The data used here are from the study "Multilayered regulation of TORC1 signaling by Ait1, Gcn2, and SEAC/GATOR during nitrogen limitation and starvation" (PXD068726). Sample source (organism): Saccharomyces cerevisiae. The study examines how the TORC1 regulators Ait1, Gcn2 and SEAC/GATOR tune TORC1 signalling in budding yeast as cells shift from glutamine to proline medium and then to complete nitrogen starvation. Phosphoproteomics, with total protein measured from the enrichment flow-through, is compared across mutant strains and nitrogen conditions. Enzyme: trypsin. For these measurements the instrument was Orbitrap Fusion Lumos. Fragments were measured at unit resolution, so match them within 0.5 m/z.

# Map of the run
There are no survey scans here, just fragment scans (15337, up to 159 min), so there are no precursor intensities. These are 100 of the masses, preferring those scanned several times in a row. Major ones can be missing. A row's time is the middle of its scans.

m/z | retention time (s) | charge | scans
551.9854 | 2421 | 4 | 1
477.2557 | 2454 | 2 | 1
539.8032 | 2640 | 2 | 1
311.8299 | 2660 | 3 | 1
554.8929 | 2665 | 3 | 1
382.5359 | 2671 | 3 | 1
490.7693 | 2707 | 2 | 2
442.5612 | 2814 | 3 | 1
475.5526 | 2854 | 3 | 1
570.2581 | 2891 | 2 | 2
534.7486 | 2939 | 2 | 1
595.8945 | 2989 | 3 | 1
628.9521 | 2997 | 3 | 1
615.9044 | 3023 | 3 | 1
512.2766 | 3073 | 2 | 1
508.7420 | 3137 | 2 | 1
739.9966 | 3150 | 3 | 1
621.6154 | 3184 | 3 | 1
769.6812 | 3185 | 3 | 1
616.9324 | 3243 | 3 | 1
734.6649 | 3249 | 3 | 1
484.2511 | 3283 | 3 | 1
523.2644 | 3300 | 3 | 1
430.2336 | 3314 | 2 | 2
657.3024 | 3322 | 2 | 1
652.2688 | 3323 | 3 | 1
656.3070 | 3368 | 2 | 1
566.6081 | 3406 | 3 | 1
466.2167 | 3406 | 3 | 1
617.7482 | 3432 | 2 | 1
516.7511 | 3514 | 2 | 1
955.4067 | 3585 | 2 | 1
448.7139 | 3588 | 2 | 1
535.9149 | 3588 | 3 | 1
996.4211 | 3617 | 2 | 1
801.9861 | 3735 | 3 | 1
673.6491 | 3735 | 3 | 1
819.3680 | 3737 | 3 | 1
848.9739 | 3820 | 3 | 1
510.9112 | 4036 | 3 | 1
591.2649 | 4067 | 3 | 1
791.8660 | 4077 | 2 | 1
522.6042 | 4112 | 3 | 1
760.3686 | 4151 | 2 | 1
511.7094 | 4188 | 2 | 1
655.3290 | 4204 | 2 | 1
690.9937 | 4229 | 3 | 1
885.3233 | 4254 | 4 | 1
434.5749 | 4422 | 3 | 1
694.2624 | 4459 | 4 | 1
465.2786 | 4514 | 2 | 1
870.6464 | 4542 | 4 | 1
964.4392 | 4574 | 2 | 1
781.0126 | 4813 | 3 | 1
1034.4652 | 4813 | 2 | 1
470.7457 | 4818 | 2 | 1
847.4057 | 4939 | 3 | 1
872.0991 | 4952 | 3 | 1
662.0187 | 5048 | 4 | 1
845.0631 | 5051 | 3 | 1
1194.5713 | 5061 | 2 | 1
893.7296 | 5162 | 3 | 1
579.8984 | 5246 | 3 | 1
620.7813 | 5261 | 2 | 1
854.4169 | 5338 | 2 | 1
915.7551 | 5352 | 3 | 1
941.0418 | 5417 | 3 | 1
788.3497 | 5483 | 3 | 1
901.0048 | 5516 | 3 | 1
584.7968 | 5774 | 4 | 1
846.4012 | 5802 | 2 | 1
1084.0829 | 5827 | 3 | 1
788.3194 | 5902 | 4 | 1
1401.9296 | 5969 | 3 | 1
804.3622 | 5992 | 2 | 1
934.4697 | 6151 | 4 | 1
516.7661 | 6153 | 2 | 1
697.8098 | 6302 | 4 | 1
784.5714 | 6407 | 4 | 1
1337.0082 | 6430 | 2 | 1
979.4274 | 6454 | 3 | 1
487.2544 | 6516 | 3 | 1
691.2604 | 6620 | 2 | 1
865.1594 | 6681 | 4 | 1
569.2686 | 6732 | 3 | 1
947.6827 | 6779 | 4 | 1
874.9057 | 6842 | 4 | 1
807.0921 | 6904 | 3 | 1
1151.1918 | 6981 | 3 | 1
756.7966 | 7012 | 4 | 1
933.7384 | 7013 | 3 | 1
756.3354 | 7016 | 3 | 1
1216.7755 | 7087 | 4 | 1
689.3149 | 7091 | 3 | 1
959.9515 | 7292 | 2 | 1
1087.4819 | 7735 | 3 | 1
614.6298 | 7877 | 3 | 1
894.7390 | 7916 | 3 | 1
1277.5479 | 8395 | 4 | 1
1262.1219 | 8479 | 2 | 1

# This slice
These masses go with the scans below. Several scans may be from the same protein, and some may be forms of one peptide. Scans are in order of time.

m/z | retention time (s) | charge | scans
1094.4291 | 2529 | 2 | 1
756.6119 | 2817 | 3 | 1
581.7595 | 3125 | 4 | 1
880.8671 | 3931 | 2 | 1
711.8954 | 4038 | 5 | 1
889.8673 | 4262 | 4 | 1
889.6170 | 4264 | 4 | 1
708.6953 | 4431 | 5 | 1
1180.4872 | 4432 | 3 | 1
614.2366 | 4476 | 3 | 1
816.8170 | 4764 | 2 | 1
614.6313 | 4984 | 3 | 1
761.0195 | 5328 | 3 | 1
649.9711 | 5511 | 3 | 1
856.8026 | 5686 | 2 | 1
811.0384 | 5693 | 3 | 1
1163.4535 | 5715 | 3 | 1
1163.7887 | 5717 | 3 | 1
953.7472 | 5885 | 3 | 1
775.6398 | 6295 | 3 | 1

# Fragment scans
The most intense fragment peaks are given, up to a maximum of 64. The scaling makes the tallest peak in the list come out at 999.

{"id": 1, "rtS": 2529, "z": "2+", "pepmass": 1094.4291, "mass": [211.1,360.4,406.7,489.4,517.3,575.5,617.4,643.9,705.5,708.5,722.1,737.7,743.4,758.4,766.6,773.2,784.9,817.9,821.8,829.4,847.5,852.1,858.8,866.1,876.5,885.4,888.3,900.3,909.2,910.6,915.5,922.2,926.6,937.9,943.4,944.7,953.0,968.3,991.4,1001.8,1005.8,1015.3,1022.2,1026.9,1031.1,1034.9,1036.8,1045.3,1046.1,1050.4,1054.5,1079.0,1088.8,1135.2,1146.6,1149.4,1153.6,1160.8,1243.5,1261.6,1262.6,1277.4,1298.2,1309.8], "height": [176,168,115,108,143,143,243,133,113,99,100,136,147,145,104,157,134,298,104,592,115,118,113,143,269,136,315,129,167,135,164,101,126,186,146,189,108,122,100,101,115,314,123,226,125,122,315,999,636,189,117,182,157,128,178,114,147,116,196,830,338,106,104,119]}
Call: ARDDADEDEEDPDT[+79.9663]RSSGK
Confidence: uncertain
Alternatives: ARDDADEDEEDPDTRS[+79.9663]SGK, outside chance; ARDDADEDEEDPDTRSS[+79.9663]GK, outside chance
The site of the modification is ambiguous.
Assignments under the best match:
211.1  b2-NH3
517.3  y5-NH3
617.4  y6-H3PO4
708.5  y12^2
773.2  b7 or y13^2
829.4  y8-H3PO4
866.1  y15^2
888.3  b8
1045.3  prec-H3PO4^2
1146.6  b10
1243.5  b11-H2O
1261.6  b11
1262.6  b11 iso1

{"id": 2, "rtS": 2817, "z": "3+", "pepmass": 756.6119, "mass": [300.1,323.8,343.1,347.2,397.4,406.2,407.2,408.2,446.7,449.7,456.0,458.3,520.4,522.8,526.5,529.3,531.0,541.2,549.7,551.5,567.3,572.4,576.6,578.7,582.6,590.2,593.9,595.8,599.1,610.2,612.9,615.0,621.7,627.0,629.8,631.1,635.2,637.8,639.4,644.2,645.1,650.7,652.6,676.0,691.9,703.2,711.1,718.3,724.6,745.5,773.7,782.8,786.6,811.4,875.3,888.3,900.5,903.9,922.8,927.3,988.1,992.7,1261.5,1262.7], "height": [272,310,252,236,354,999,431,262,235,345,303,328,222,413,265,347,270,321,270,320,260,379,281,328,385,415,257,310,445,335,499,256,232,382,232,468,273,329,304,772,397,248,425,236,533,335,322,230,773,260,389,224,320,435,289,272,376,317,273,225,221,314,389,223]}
Call: ARDDADEDEEDPDTRS[+79.9663]S[+79.9663]GK
Confidence: favoured
Alternatives: ARDDADEDEEDPDT[+79.9663]RS[+79.9663]SGK, outside chance; ARDDADEDEEDPDT[+79.9663]RSS[+79.9663]GK, outside chance
The site of the modification is ambiguous.
Assignments under the best match:
343.1  b3
458.3  b4
529.3  b5
631.1  b11^2
644.2  b6
645.1  b6 iso1
888.3  b8
900.5  b16-H3PO4^2
1261.5  b11

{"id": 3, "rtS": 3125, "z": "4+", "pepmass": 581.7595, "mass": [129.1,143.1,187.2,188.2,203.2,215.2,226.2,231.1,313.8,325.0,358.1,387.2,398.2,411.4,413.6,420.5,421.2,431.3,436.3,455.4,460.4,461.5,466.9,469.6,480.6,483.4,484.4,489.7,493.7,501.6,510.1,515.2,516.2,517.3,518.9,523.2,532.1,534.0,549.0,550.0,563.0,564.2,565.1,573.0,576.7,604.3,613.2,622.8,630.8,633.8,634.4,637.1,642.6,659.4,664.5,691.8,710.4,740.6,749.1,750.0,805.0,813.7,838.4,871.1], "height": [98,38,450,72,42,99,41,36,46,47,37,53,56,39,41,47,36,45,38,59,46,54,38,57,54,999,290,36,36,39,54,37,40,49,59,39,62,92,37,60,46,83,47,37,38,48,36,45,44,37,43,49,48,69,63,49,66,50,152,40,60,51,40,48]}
Call: TLS[+79.9663]DSDEDDDDVVKKPSHNK
Confidence: uncertain
Alternatives: TLSDS[+79.9663]DEDDDDVVKKPSHNK, outside chance; T[+79.9663]LSDSDEDDDDVVKKPSHNK, outside chance
The site of the modification is ambiguous.
Assignments under the best match:
129.1  y1-H2O
187.2  a2
215.2  b2
398.2  y3
564.2  y5-H2O
710.4  y6
749.1  y13^2

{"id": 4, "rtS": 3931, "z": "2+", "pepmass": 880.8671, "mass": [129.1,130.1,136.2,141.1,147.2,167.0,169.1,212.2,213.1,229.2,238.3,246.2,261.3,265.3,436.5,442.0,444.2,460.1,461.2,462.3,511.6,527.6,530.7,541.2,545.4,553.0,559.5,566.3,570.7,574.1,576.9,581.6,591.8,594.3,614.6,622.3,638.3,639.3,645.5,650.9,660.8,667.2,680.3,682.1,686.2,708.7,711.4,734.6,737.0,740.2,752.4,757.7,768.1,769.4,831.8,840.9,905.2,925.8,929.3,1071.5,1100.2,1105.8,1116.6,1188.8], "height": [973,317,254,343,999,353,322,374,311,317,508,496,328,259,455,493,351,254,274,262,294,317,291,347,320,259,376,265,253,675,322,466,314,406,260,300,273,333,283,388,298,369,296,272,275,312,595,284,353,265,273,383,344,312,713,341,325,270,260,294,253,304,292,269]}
Call: KTLSDS[+79.9663]DEDDDDVVK
Confidence: favoured
Alternatives: KTLS[+79.9663]DSDEDDDDVVK, outside chance
The site of the modification is ambiguous.
Assignments under the best match:
129.1  y1-H2O
147.2  y1
212.2  b2-H2O
246.2  y2
460.1  y4
545.4  b5
660.8  y12-H3PO4^2
831.8  prec-H3PO4^2
1071.5  b9

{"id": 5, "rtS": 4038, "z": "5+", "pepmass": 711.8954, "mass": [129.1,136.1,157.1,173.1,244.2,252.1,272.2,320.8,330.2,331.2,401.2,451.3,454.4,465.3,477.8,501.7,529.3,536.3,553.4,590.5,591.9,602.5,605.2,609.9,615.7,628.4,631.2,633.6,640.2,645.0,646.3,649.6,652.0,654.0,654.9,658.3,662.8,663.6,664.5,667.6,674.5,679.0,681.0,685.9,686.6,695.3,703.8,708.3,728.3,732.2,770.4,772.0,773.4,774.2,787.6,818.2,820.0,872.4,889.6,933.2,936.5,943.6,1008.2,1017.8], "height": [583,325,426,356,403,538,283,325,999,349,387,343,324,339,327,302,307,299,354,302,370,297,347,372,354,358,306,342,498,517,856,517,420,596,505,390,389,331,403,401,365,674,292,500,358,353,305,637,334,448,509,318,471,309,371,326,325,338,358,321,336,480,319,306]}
Call: EAM[+15.9949]AIS[+79.9663]EHNVKDDSDLS[+79.9663]DKDNEYDEEKPR
Confidence: outside chance
Alternatives: EAM[+15.9949]AISEHNVKDDS[+79.9663]DLS[+79.9663]DKDNEYDEEKPR, outside chance; EAM[+15.9949]AIS[+79.9663]EHNVKDDS[+79.9663]DLSDKDNEYDEEKPR, outside chance
The site of the modification is ambiguous.
Assignments under the best match:
136.1  imm. Y
157.1  y1-H2O
173.1  a2
272.2  y2
529.3  y4
536.3  b14-NH3^3 or b14-H2O^3
658.3  y5
681.0  b6-H2O
708.3  prec-H2O^5
773.4  y6
936.5  y7

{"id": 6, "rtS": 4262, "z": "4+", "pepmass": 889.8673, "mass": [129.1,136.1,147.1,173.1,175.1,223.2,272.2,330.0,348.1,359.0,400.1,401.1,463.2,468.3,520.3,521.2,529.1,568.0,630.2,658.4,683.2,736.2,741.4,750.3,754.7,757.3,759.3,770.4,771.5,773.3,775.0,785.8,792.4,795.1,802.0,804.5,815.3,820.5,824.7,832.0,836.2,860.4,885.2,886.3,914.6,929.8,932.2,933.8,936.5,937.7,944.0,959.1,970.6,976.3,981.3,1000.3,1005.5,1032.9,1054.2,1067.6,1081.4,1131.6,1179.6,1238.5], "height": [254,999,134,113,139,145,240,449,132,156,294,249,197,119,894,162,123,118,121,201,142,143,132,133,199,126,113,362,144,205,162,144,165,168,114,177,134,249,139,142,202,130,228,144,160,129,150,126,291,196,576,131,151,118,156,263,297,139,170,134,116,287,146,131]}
Call: EAM[+15.9949]AISEHNVKDDS[+79.9663]DLS[+79.9663]DKDNEYDEEKPR isolated at M+1
Confidence: uncertain
Alternatives: EAM[+15.9949]AIS[+79.9663]EHNVKDDSDLS[+79.9663]DKDNEYDEEKPR isolated at M+1, outside chance; EAM[+15.9949]AIS[+79.9663]EHNVKDDS[+79.9663]DLSDKDNEYDEEKPR isolated at M+1, outside chance
The site of the modification is ambiguous.
Assignments under the best match:
136.1  imm. Y
173.1  a2
175.1  y1
272.2  y2
330.0  b3-H2O or y5^2
348.1  b3
400.1  y3
529.1  y4
658.4  y5
773.3  y6
936.5  y7
1067.6  b18^2
1081.4  b10-NH3
1131.6  b19^2
1179.6  y9

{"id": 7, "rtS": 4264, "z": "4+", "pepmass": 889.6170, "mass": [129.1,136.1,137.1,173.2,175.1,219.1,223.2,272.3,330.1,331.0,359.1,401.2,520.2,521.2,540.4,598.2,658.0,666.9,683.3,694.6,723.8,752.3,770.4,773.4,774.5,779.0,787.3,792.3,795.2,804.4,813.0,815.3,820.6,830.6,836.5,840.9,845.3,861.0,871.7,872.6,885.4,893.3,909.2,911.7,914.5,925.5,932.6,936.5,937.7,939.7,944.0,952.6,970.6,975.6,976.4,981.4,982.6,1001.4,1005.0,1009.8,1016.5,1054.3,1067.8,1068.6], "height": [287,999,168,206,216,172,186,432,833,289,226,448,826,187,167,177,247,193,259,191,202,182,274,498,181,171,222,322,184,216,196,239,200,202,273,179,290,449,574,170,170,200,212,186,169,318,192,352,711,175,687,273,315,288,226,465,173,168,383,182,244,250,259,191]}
Call: EAM[+15.9949]AISEHNVKDDS[+79.9663]DLS[+79.9663]DKDNEYDEEKPR
Confidence: outside chance
Alternatives: EAM[+15.9949]AIS[+79.9663]EHNVKDDS[+79.9663]DLSDKDNEYDEEKPR, outside chance; EAM[+15.9949]AIS[+79.9663]EHNVKDDSDLS[+79.9663]DKDNEYDEEKPR, outside chance; EAM[+15.9949]AISEHNVKDDS[+79.9663]DLSDKDNEY[+79.9663]DEEKPR, outside chance
The site of the modification is ambiguous.
Assignments under the best match:
136.1  imm. Y
173.2  a2
175.1  y1
272.3  y2
330.1  b3-H2O or y5^2
401.2  b4-H2O
773.4  y6
774.5  y6 iso1
936.5  y7
981.4  b9-H2O
982.6  b9-H2O iso1
1009.8  b17^2 or b25^3
1067.8  b18^2

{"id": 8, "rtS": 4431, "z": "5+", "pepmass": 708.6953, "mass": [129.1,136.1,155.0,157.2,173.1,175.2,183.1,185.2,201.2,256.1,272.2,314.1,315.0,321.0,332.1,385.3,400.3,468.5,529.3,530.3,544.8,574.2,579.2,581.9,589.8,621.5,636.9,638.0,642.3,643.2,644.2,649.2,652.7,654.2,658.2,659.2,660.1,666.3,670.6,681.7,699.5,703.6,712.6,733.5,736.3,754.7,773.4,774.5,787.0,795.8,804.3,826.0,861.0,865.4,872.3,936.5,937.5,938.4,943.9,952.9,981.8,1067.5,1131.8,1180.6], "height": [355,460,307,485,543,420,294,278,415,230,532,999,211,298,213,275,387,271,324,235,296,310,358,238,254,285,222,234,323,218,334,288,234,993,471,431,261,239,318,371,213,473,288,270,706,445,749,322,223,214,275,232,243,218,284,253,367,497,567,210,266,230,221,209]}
Call: EAMAIS[+79.9663]EHNVKDDSDLS[+79.9663]DKDNEYDEEKPR
Confidence: favoured
Alternatives: EAMAIS[+79.9663]EHNVKDDS[+79.9663]DLSDKDNEYDEEKPR, outside chance; EAMAISEHNVKDDS[+79.9663]DLS[+79.9663]DKDNEYDEEKPR, outside chance
The site of the modification is ambiguous.
Assignments under the best match:
136.1  imm. Y
157.2  y1-H2O
173.1  a2
175.2  y1
183.1  b2-H2O
201.2  b2
272.2  y2
314.1  b3-H2O
332.1  b3
400.3  y3
529.3  y4
581.9  b10^2
658.2  y5
703.6  b12^2
773.4  y6
774.5  y6 iso1
795.8  b14-NH3^2 or b14-H2O^2
804.3  b14^2
936.5  y7
952.9  b17-H3PO4^2
1180.6  y19-H2O^2

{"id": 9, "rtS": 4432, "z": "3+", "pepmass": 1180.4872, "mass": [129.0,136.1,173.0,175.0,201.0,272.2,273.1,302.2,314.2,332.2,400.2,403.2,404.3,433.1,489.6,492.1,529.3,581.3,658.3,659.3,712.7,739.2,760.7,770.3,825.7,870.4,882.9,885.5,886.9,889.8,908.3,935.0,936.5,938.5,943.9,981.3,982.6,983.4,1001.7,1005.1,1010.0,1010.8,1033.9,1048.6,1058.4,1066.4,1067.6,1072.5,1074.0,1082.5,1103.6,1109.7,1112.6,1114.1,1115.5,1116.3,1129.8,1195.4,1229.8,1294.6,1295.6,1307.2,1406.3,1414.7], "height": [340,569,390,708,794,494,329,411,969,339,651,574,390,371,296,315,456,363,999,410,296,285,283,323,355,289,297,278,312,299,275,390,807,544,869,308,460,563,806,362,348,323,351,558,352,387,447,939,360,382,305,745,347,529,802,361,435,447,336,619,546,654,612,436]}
Call: EAMAISEHNVKDDS[+79.9663]DLS[+79.9663]DKDNEYDEEKPR
Confidence: probable
Assignments:
136.1  imm. Y
173.0  a2
175.0  y1
201.0  b2
272.2  y2
332.2  b3
400.2  y3
403.2  b4
529.3  y4
658.3  y5
659.3  y5 iso1
739.2  y17^3
885.5  y21-NH3^3 or y21-H2O^3
936.5  y7
983.4  b9
1001.7  b17^2 or y16-H3PO4^2
1082.5  b10
1114.1  y27^3
1294.6  y10
1295.6  y10 iso1

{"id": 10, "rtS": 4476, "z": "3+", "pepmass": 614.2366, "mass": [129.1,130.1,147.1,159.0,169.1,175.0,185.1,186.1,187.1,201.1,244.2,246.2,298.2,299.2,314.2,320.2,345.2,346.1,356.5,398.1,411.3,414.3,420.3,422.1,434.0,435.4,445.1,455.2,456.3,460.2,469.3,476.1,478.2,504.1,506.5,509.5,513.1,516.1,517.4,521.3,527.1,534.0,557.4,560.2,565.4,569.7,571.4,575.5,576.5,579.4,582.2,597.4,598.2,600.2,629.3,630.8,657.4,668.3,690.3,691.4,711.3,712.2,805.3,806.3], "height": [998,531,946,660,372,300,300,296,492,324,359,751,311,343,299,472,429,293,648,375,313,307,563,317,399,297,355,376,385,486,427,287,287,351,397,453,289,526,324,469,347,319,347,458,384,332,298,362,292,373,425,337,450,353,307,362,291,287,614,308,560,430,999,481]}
Call: KTLS[+79.9663]DS[+79.9663]DEDDDDVVK
Confidence: uncertain
Alternatives: KT[+79.9663]LSDS[+79.9663]DEDDDDVVK, outside chance; KT[+79.9663]LS[+79.9663]DSDEDDDDVVK, outside chance
The site of the modification is ambiguous.
Assignments under the best match:
129.1  y1-H2O
147.1  y1
246.2  y2
345.2  y3
460.2  y4
657.4  y11-H2O^2
690.3  y6
805.3  y7

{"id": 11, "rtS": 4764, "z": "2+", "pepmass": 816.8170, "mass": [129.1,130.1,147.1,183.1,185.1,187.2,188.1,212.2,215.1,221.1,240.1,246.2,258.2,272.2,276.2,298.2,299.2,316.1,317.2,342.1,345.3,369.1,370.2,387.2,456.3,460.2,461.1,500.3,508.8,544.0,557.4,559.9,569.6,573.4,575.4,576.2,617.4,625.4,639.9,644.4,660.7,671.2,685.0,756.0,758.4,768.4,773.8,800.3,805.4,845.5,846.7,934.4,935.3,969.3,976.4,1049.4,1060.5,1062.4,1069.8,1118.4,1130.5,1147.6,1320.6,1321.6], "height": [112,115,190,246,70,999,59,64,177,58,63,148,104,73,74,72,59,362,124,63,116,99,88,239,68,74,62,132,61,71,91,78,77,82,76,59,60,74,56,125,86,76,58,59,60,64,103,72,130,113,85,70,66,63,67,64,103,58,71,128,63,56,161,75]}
Call: TLSDS[+79.9663]DEDDDDVVK
Confidence: favoured
Alternatives: TLS[+79.9663]DSDEDDDDVVK, outside chance
The site of the modification is ambiguous.
Assignments under the best match:
129.1  y1-H2O
130.1  y1-NH3
147.1  y1
187.2  a2
215.1  b2
246.2  y2
345.3  y3
460.2  y4
557.4  y5-H2O
559.9  y10-H3PO4^2
575.4  y5
617.4  y11-H3PO4^2
660.7  y12-H3PO4^2
671.2  a6
800.3  a7
805.4  y7
934.4  y8
1049.4  y9
1118.4  y10-H3PO4
1320.6  y12-H3PO4
1321.6  y12-H3PO4 iso1

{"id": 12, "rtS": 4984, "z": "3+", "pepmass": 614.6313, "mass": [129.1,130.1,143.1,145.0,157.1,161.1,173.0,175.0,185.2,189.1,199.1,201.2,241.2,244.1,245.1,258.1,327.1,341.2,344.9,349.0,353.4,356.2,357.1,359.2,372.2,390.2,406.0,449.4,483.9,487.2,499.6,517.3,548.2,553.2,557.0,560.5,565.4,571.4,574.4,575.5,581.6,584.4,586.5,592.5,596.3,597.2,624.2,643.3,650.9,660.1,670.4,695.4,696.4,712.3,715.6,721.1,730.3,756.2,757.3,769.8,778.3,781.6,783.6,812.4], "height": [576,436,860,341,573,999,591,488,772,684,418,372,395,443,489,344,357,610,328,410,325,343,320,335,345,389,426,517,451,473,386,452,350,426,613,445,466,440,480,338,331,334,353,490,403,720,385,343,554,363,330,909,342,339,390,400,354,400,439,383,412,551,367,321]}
Call: no peptide assigned

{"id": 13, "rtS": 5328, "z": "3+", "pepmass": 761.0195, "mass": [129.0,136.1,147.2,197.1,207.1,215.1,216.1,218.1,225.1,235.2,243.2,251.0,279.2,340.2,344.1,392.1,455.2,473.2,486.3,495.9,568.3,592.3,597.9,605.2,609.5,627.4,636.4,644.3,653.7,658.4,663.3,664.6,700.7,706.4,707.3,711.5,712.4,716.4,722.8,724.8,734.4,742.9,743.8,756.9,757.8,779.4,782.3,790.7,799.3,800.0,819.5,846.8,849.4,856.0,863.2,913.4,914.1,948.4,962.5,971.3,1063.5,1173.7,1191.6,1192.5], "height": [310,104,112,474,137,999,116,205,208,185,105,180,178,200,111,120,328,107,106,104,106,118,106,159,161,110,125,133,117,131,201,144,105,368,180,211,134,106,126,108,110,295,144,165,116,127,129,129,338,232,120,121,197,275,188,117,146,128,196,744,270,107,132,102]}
Call: EIDDLLS[+79.9663]SHKDEITSGNEAK
Confidence: favoured
Alternatives: EIDDLLSS[+79.9663]HKDEITSGNEAK, outside chance
The site of the modification is ambiguous.
Assignments under the best match:
129.0  y1-H2O
147.2  y1
215.1  a2
218.1  y2
225.1  b2-H2O
243.2  b2
340.2  b3-H2O
455.2  b4-H2O
473.2  b4
568.3  b5-H2O
605.2  y6
658.4  b11-H2O^2
706.4  y7
707.3  y7 iso1
722.8  b12-H2O^2
742.9  y14-H3PO4^2
779.4  b13-H2O^2
799.3  y15-H3PO4^2
819.5  y8
856.0  y16-H3PO4^2
948.4  y9
962.5  y17^2
971.3  y18-H3PO4^2
1063.5  y10
1191.6  y11
1192.5  y11 iso1

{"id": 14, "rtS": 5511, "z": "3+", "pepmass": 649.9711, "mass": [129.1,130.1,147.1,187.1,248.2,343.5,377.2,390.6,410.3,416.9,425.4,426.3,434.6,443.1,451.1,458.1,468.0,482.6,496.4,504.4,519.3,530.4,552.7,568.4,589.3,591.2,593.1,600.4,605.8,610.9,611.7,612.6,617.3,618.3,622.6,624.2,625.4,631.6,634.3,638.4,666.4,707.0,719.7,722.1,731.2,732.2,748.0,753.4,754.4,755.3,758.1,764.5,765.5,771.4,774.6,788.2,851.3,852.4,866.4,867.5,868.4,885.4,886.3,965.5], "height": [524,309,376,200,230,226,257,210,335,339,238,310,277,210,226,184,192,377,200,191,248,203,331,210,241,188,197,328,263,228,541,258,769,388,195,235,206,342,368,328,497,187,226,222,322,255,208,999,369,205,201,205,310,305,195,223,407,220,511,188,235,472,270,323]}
Call: RALS[+79.9663]LDDLVNHDENEK
Confidence: secure
Assignments:
129.1  a1 or y1-H2O
147.1  y1
377.2  b7-H3PO4^2
410.3  b4-H3PO4
426.3  b7^2
519.3  y4
589.3  b10^2
617.3  prec-H3PO4^3
634.3  y5
638.4  b6-H3PO4
666.4  b12-H3PO4^2
753.4  b7-H3PO4
754.4  b7-H3PO4 iso1
771.4  y6
788.2  b14-H3PO4^2
851.3  b7
868.4  y7-NH3
885.4  y7
886.3  y7 iso1
965.5  b9-H3PO4

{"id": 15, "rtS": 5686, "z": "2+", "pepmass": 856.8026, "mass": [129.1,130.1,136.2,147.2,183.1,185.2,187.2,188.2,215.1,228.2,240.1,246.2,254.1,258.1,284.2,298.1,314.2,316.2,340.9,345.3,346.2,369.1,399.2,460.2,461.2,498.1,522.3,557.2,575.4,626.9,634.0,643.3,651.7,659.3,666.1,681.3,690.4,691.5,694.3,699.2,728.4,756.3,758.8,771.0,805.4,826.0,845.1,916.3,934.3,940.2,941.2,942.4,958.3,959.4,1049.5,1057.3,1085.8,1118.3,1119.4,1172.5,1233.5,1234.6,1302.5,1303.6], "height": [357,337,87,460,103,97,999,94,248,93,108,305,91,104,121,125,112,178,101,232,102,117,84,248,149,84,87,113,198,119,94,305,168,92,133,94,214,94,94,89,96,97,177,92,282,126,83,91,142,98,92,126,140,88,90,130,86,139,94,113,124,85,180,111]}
Call: TLS[+79.9663]DS[+79.9663]DEDDDDVVK
Confidence: probable
Alternatives: T[+79.9663]LSDS[+79.9663]DEDDDDVVK, outside chance
The site of the modification is ambiguous.
Assignments under the best match:
129.1  y1-H2O
147.2  y1
187.2  a2
215.1  b2
228.2  y2-H2O
246.2  y2
284.2  b3-H3PO4
345.3  y3
399.2  b4-H3PO4
460.2  y4
575.4  y5
681.3  b6-H3PO4
690.4  y6
691.5  y6 iso1
805.4  y7
934.3  y8
1049.5  y9
1233.5  y11-H3PO4
1234.6  y11-H3PO4 iso1

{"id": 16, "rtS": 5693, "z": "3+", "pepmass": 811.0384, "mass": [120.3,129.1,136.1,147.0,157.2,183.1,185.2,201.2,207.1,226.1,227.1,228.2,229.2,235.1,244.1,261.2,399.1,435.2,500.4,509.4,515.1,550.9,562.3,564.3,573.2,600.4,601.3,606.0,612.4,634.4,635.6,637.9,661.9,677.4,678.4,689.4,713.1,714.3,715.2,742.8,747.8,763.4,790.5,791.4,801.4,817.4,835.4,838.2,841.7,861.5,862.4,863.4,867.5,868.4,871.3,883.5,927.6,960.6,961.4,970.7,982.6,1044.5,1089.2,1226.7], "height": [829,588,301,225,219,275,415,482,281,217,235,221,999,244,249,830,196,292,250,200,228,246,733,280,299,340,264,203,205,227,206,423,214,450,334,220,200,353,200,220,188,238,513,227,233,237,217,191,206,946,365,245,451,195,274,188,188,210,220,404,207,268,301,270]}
Call: LDFSSSNSHNSS[+79.9663]QVALDSTINK
Confidence: outside chance
Alternatives: LDFSSSNSHNS[+79.9663]SQVALDSTINK, outside chance; LDFS[+79.9663]SSNSHNSSQVALDSTINK, outside chance; LDFSS[+79.9663]SNSHNSSQVALDSTINK, outside chance
The site of the modification is ambiguous.
Assignments under the best match:
120.3  imm. F
129.1  y1-H2O
147.0  y1
201.2  a2
229.2  b2
261.2  y2
562.3  y5
677.4  y6
790.5  y7
791.4  y7 iso1
861.5  y8
862.4  y8 iso1
960.6  y9

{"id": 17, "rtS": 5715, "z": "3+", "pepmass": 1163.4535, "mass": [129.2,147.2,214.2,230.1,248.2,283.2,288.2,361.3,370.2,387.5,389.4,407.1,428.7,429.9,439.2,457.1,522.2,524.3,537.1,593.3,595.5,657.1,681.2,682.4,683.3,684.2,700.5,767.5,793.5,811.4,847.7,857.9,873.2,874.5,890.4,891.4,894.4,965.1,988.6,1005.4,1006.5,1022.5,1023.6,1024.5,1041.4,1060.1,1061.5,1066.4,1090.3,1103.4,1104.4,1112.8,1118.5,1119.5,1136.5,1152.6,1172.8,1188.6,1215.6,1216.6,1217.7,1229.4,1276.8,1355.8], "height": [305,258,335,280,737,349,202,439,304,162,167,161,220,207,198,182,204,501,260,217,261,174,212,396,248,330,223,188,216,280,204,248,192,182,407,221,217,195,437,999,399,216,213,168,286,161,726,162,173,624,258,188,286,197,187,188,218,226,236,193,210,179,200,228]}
Call: RGS[+79.9663]SSFGNDDINNNDDDDDANEDDESAYLTK
Confidence: uncertain
Alternatives: RGSS[+79.9663]SFGNDDINNNDDDDDANEDDESAYLTK, outside chance; RGSSS[+79.9663]FGNDDINNNDDDDDANEDDESAYLTK, outside chance
The site of the modification is ambiguous.
Assignments under the best match:
129.2  a1 or y1-H2O
147.2  y1
214.2  b2
248.2  y2
283.2  b3-H3PO4
361.3  y3
370.2  b4-H3PO4
524.3  y4
537.1  b5-H2O
595.5  y5
682.4  y6
684.2  b6-H2O
793.5  y7-H2O or y14^2
811.4  y7
873.2  b8
890.4  b9-H3PO4
891.4  b9-H3PO4 iso1
1005.4  b10-H3PO4
1006.5  b10-H3PO4 iso1
1041.4  y9
1103.4  b10
1104.4  b10 iso1
1118.5  b11-H3PO4
1119.5  b11-H3PO4 iso1
1215.6  b22-H2O^2

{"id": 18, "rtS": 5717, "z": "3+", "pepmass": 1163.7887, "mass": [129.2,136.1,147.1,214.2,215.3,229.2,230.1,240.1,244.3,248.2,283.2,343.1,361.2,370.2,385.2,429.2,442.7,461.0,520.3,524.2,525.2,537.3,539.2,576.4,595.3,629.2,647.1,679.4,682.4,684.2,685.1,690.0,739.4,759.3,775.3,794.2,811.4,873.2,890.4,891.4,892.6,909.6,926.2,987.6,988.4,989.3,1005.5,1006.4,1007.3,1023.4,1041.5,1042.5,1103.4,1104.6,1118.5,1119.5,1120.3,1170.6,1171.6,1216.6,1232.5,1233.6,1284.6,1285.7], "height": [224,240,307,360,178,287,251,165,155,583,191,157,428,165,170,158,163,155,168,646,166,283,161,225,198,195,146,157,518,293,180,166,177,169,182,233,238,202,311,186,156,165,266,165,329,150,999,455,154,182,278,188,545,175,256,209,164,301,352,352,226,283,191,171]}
Call: RGS[+79.9663]SSFGNDDINNNDDDDDANEDDESAYLTK isolated at M+1
Confidence: uncertain
Alternatives: RGSS[+79.9663]SFGNDDINNNDDDDDANEDDESAYLTK isolated at M+1, outside chance; RGSSS[+79.9663]FGNDDINNNDDDDDANEDDESAYLTK isolated at M+1, outside chance
The site of the modification is ambiguous.
Assignments under the best match:
129.2  a1 or y1-H2O
136.1  imm. Y
147.1  y1
214.2  b2
229.2  b5-H3PO4^2
248.2  y2
283.2  b3-H3PO4
361.2  y3
370.2  b4-H3PO4
524.2  y4
525.2  y4 iso1
537.3  b5-H2O
595.3  y5
682.4  y6
684.2  b6-H2O
759.3  b7
775.3  b8-H3PO4
811.4  y7
890.4  b9-H3PO4
891.4  b9-H3PO4 iso1
988.4  b9
989.3  b9 iso1
1005.5  b10-H3PO4
1006.4  b10-H3PO4 iso1
1041.5  y9
1042.5  y9 iso1
1103.4  b10
1104.6  b10 iso1
1118.5  b11-H3PO4
1119.5  b11-H3PO4 iso1
1170.6  y10
1216.6  b11
1232.5  b12-H3PO4
1284.6  y11
1285.7  y11 iso1

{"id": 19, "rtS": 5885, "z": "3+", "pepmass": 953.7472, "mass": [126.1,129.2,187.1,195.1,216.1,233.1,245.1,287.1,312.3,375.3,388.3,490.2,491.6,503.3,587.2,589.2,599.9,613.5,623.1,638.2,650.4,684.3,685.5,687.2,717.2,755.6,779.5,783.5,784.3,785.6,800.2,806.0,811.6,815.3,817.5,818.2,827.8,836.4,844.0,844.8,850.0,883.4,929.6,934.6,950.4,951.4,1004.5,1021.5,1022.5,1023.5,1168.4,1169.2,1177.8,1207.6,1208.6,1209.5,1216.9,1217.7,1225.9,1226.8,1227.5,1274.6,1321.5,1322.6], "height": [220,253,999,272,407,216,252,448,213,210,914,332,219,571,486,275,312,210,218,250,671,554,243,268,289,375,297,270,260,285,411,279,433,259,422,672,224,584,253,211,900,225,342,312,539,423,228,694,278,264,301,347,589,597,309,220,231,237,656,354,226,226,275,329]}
Call: DVPPPYNDVKDEANGEANGEFDTAS[+79.9663]K
Confidence: probable
Alternatives: DVPPPYNDVKDEANGEANGEFDT[+79.9663]ASK, outside chance
The site of the modification is ambiguous.
Assignments under the best match:
129.2  y1-H2O
187.1  a2
216.1  y2-H3PO4
287.1  y3-H3PO4
312.3  b3
388.3  y4-H3PO4
503.3  y5-H3PO4
650.4  y6-H3PO4
779.5  y7-H3PO4 or y21-H2O^3
783.5  b7
785.6  y21^3
836.4  y8-H3PO4
850.0  y23^3 or y24-H3PO4^3
934.6  y8
950.4  y9-H3PO4
1021.5  y10-H3PO4
1022.5  y10-H3PO4 iso1
1177.8  y21^2
1207.6  y12-H3PO4
1208.6  y12-H3PO4 iso1
1225.9  y22^2
1274.6  y23^2
1321.5  y13-H3PO4

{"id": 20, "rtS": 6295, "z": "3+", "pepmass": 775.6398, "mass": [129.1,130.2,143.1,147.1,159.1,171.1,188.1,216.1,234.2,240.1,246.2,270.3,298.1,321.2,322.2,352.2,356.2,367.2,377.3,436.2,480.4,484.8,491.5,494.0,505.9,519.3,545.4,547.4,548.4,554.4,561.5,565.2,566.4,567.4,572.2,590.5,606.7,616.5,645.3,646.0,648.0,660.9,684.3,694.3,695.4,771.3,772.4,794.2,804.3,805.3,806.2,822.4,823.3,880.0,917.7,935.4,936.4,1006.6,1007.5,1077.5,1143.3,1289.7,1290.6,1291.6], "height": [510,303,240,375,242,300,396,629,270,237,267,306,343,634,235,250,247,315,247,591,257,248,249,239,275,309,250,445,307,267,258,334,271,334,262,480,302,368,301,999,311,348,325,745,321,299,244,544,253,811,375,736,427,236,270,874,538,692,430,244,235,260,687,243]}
Call: GTS[+79.9663]DSLDS[+79.9663]IPEEYSHGDEVK
Confidence: outside chance
Alternatives: GTSDS[+79.9663]LDS[+79.9663]IPEEYSHGDEVK, outside chance; GTS[+79.9663]DS[+79.9663]LDSIPEEYSHGDEVK, outside chance
The site of the modification is ambiguous.
Assignments under the best match:
129.1  y1-H2O
147.1  y1
159.1  b2
188.1  y3^2
246.2  y2
298.1  a3
547.4  y5
567.4  b10^2
645.3  y11^2
684.3  y6
771.3  y7
1289.7  y11

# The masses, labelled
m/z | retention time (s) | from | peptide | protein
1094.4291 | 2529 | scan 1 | ARDDADEDEEDPDT[+79.9663]RSSGK (site uncertain) | VMA2
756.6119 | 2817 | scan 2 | ARDDADEDEEDPDTRS[+79.9663]S[+79.9663]GK (site uncertain) | VMA2
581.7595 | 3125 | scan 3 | TLS[+79.9663]DSDEDDDDVVKKPSHNK (site uncertain) | CTR9
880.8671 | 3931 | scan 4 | KTLSDS[+79.9663]DEDDDDVVK (site uncertain) | CTR9
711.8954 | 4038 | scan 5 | EAM[+15.9949]AIS[+79.9663]EHNVKDDSDLS[+79.9663]DKDNEYDEEKPR (site uncertain) | CTR9
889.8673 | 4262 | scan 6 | EAM[+15.9949]AISEHNVKDDS[+79.9663]DLS[+79.9663]DKDNEYDEEKPR isolated at M+1 (site uncertain) | CTR9
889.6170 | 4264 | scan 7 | EAM[+15.9949]AISEHNVKDDS[+79.9663]DLS[+79.9663]DKDNEYDEEKPR (site uncertain) | CTR9
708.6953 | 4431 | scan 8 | EAMAIS[+79.9663]EHNVKDDSDLS[+79.9663]DKDNEYDEEKPR (site uncertain) | CTR9
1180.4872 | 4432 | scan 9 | EAMAISEHNVKDDS[+79.9663]DLS[+79.9663]DKDNEYDEEKPR | CTR9
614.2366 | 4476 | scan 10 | KTLS[+79.9663]DS[+79.9663]DEDDDDVVK (site uncertain) | CTR9
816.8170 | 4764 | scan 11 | TLSDS[+79.9663]DEDDDDVVK (site uncertain) | CTR9
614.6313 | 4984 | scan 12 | unlabelled | -
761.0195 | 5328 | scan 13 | EIDDLLS[+79.9663]SHKDEITSGNEAK (site uncertain) | SRP101
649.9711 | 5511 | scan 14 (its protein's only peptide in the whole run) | RALS[+79.9663]LDDLVNHDENEK | CET1 (rests on one peptide)
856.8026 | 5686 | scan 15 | TLS[+79.9663]DS[+79.9663]DEDDDDVVK (site uncertain) | CTR9
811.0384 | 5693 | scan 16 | LDFSSSNSHNSS[+79.9663]QVALDSTINK (only a guess) | SRP101, if the peptide is right
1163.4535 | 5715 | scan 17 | RGS[+79.9663]SSFGNDDINNNDDDDDANEDDESAYLTK (site uncertain) | SAP155
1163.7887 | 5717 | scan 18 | RGS[+79.9663]SSFGNDDINNNDDDDDANEDDESAYLTK isolated at M+1 (site uncertain) | SAP155
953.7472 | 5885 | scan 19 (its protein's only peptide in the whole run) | DVPPPYNDVKDEANGEANGEFDTAS[+79.9663]K (site uncertain) | RSN1 (rests on one peptide)
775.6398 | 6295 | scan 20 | GTS[+79.9663]DSLDS[+79.9663]IPEEYSHGDEVK (only a guess) | SAP155, if the peptide is right

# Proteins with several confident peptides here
- Scans 3, 4, 5, 6, 7, 8, 9, 10, 11 and 15: 4 peptides of RNA polymerase-associated protein CTR9 (CTR9, P89105). These scans cover residues 961-989 and 1012-1032 of its 1077 residues.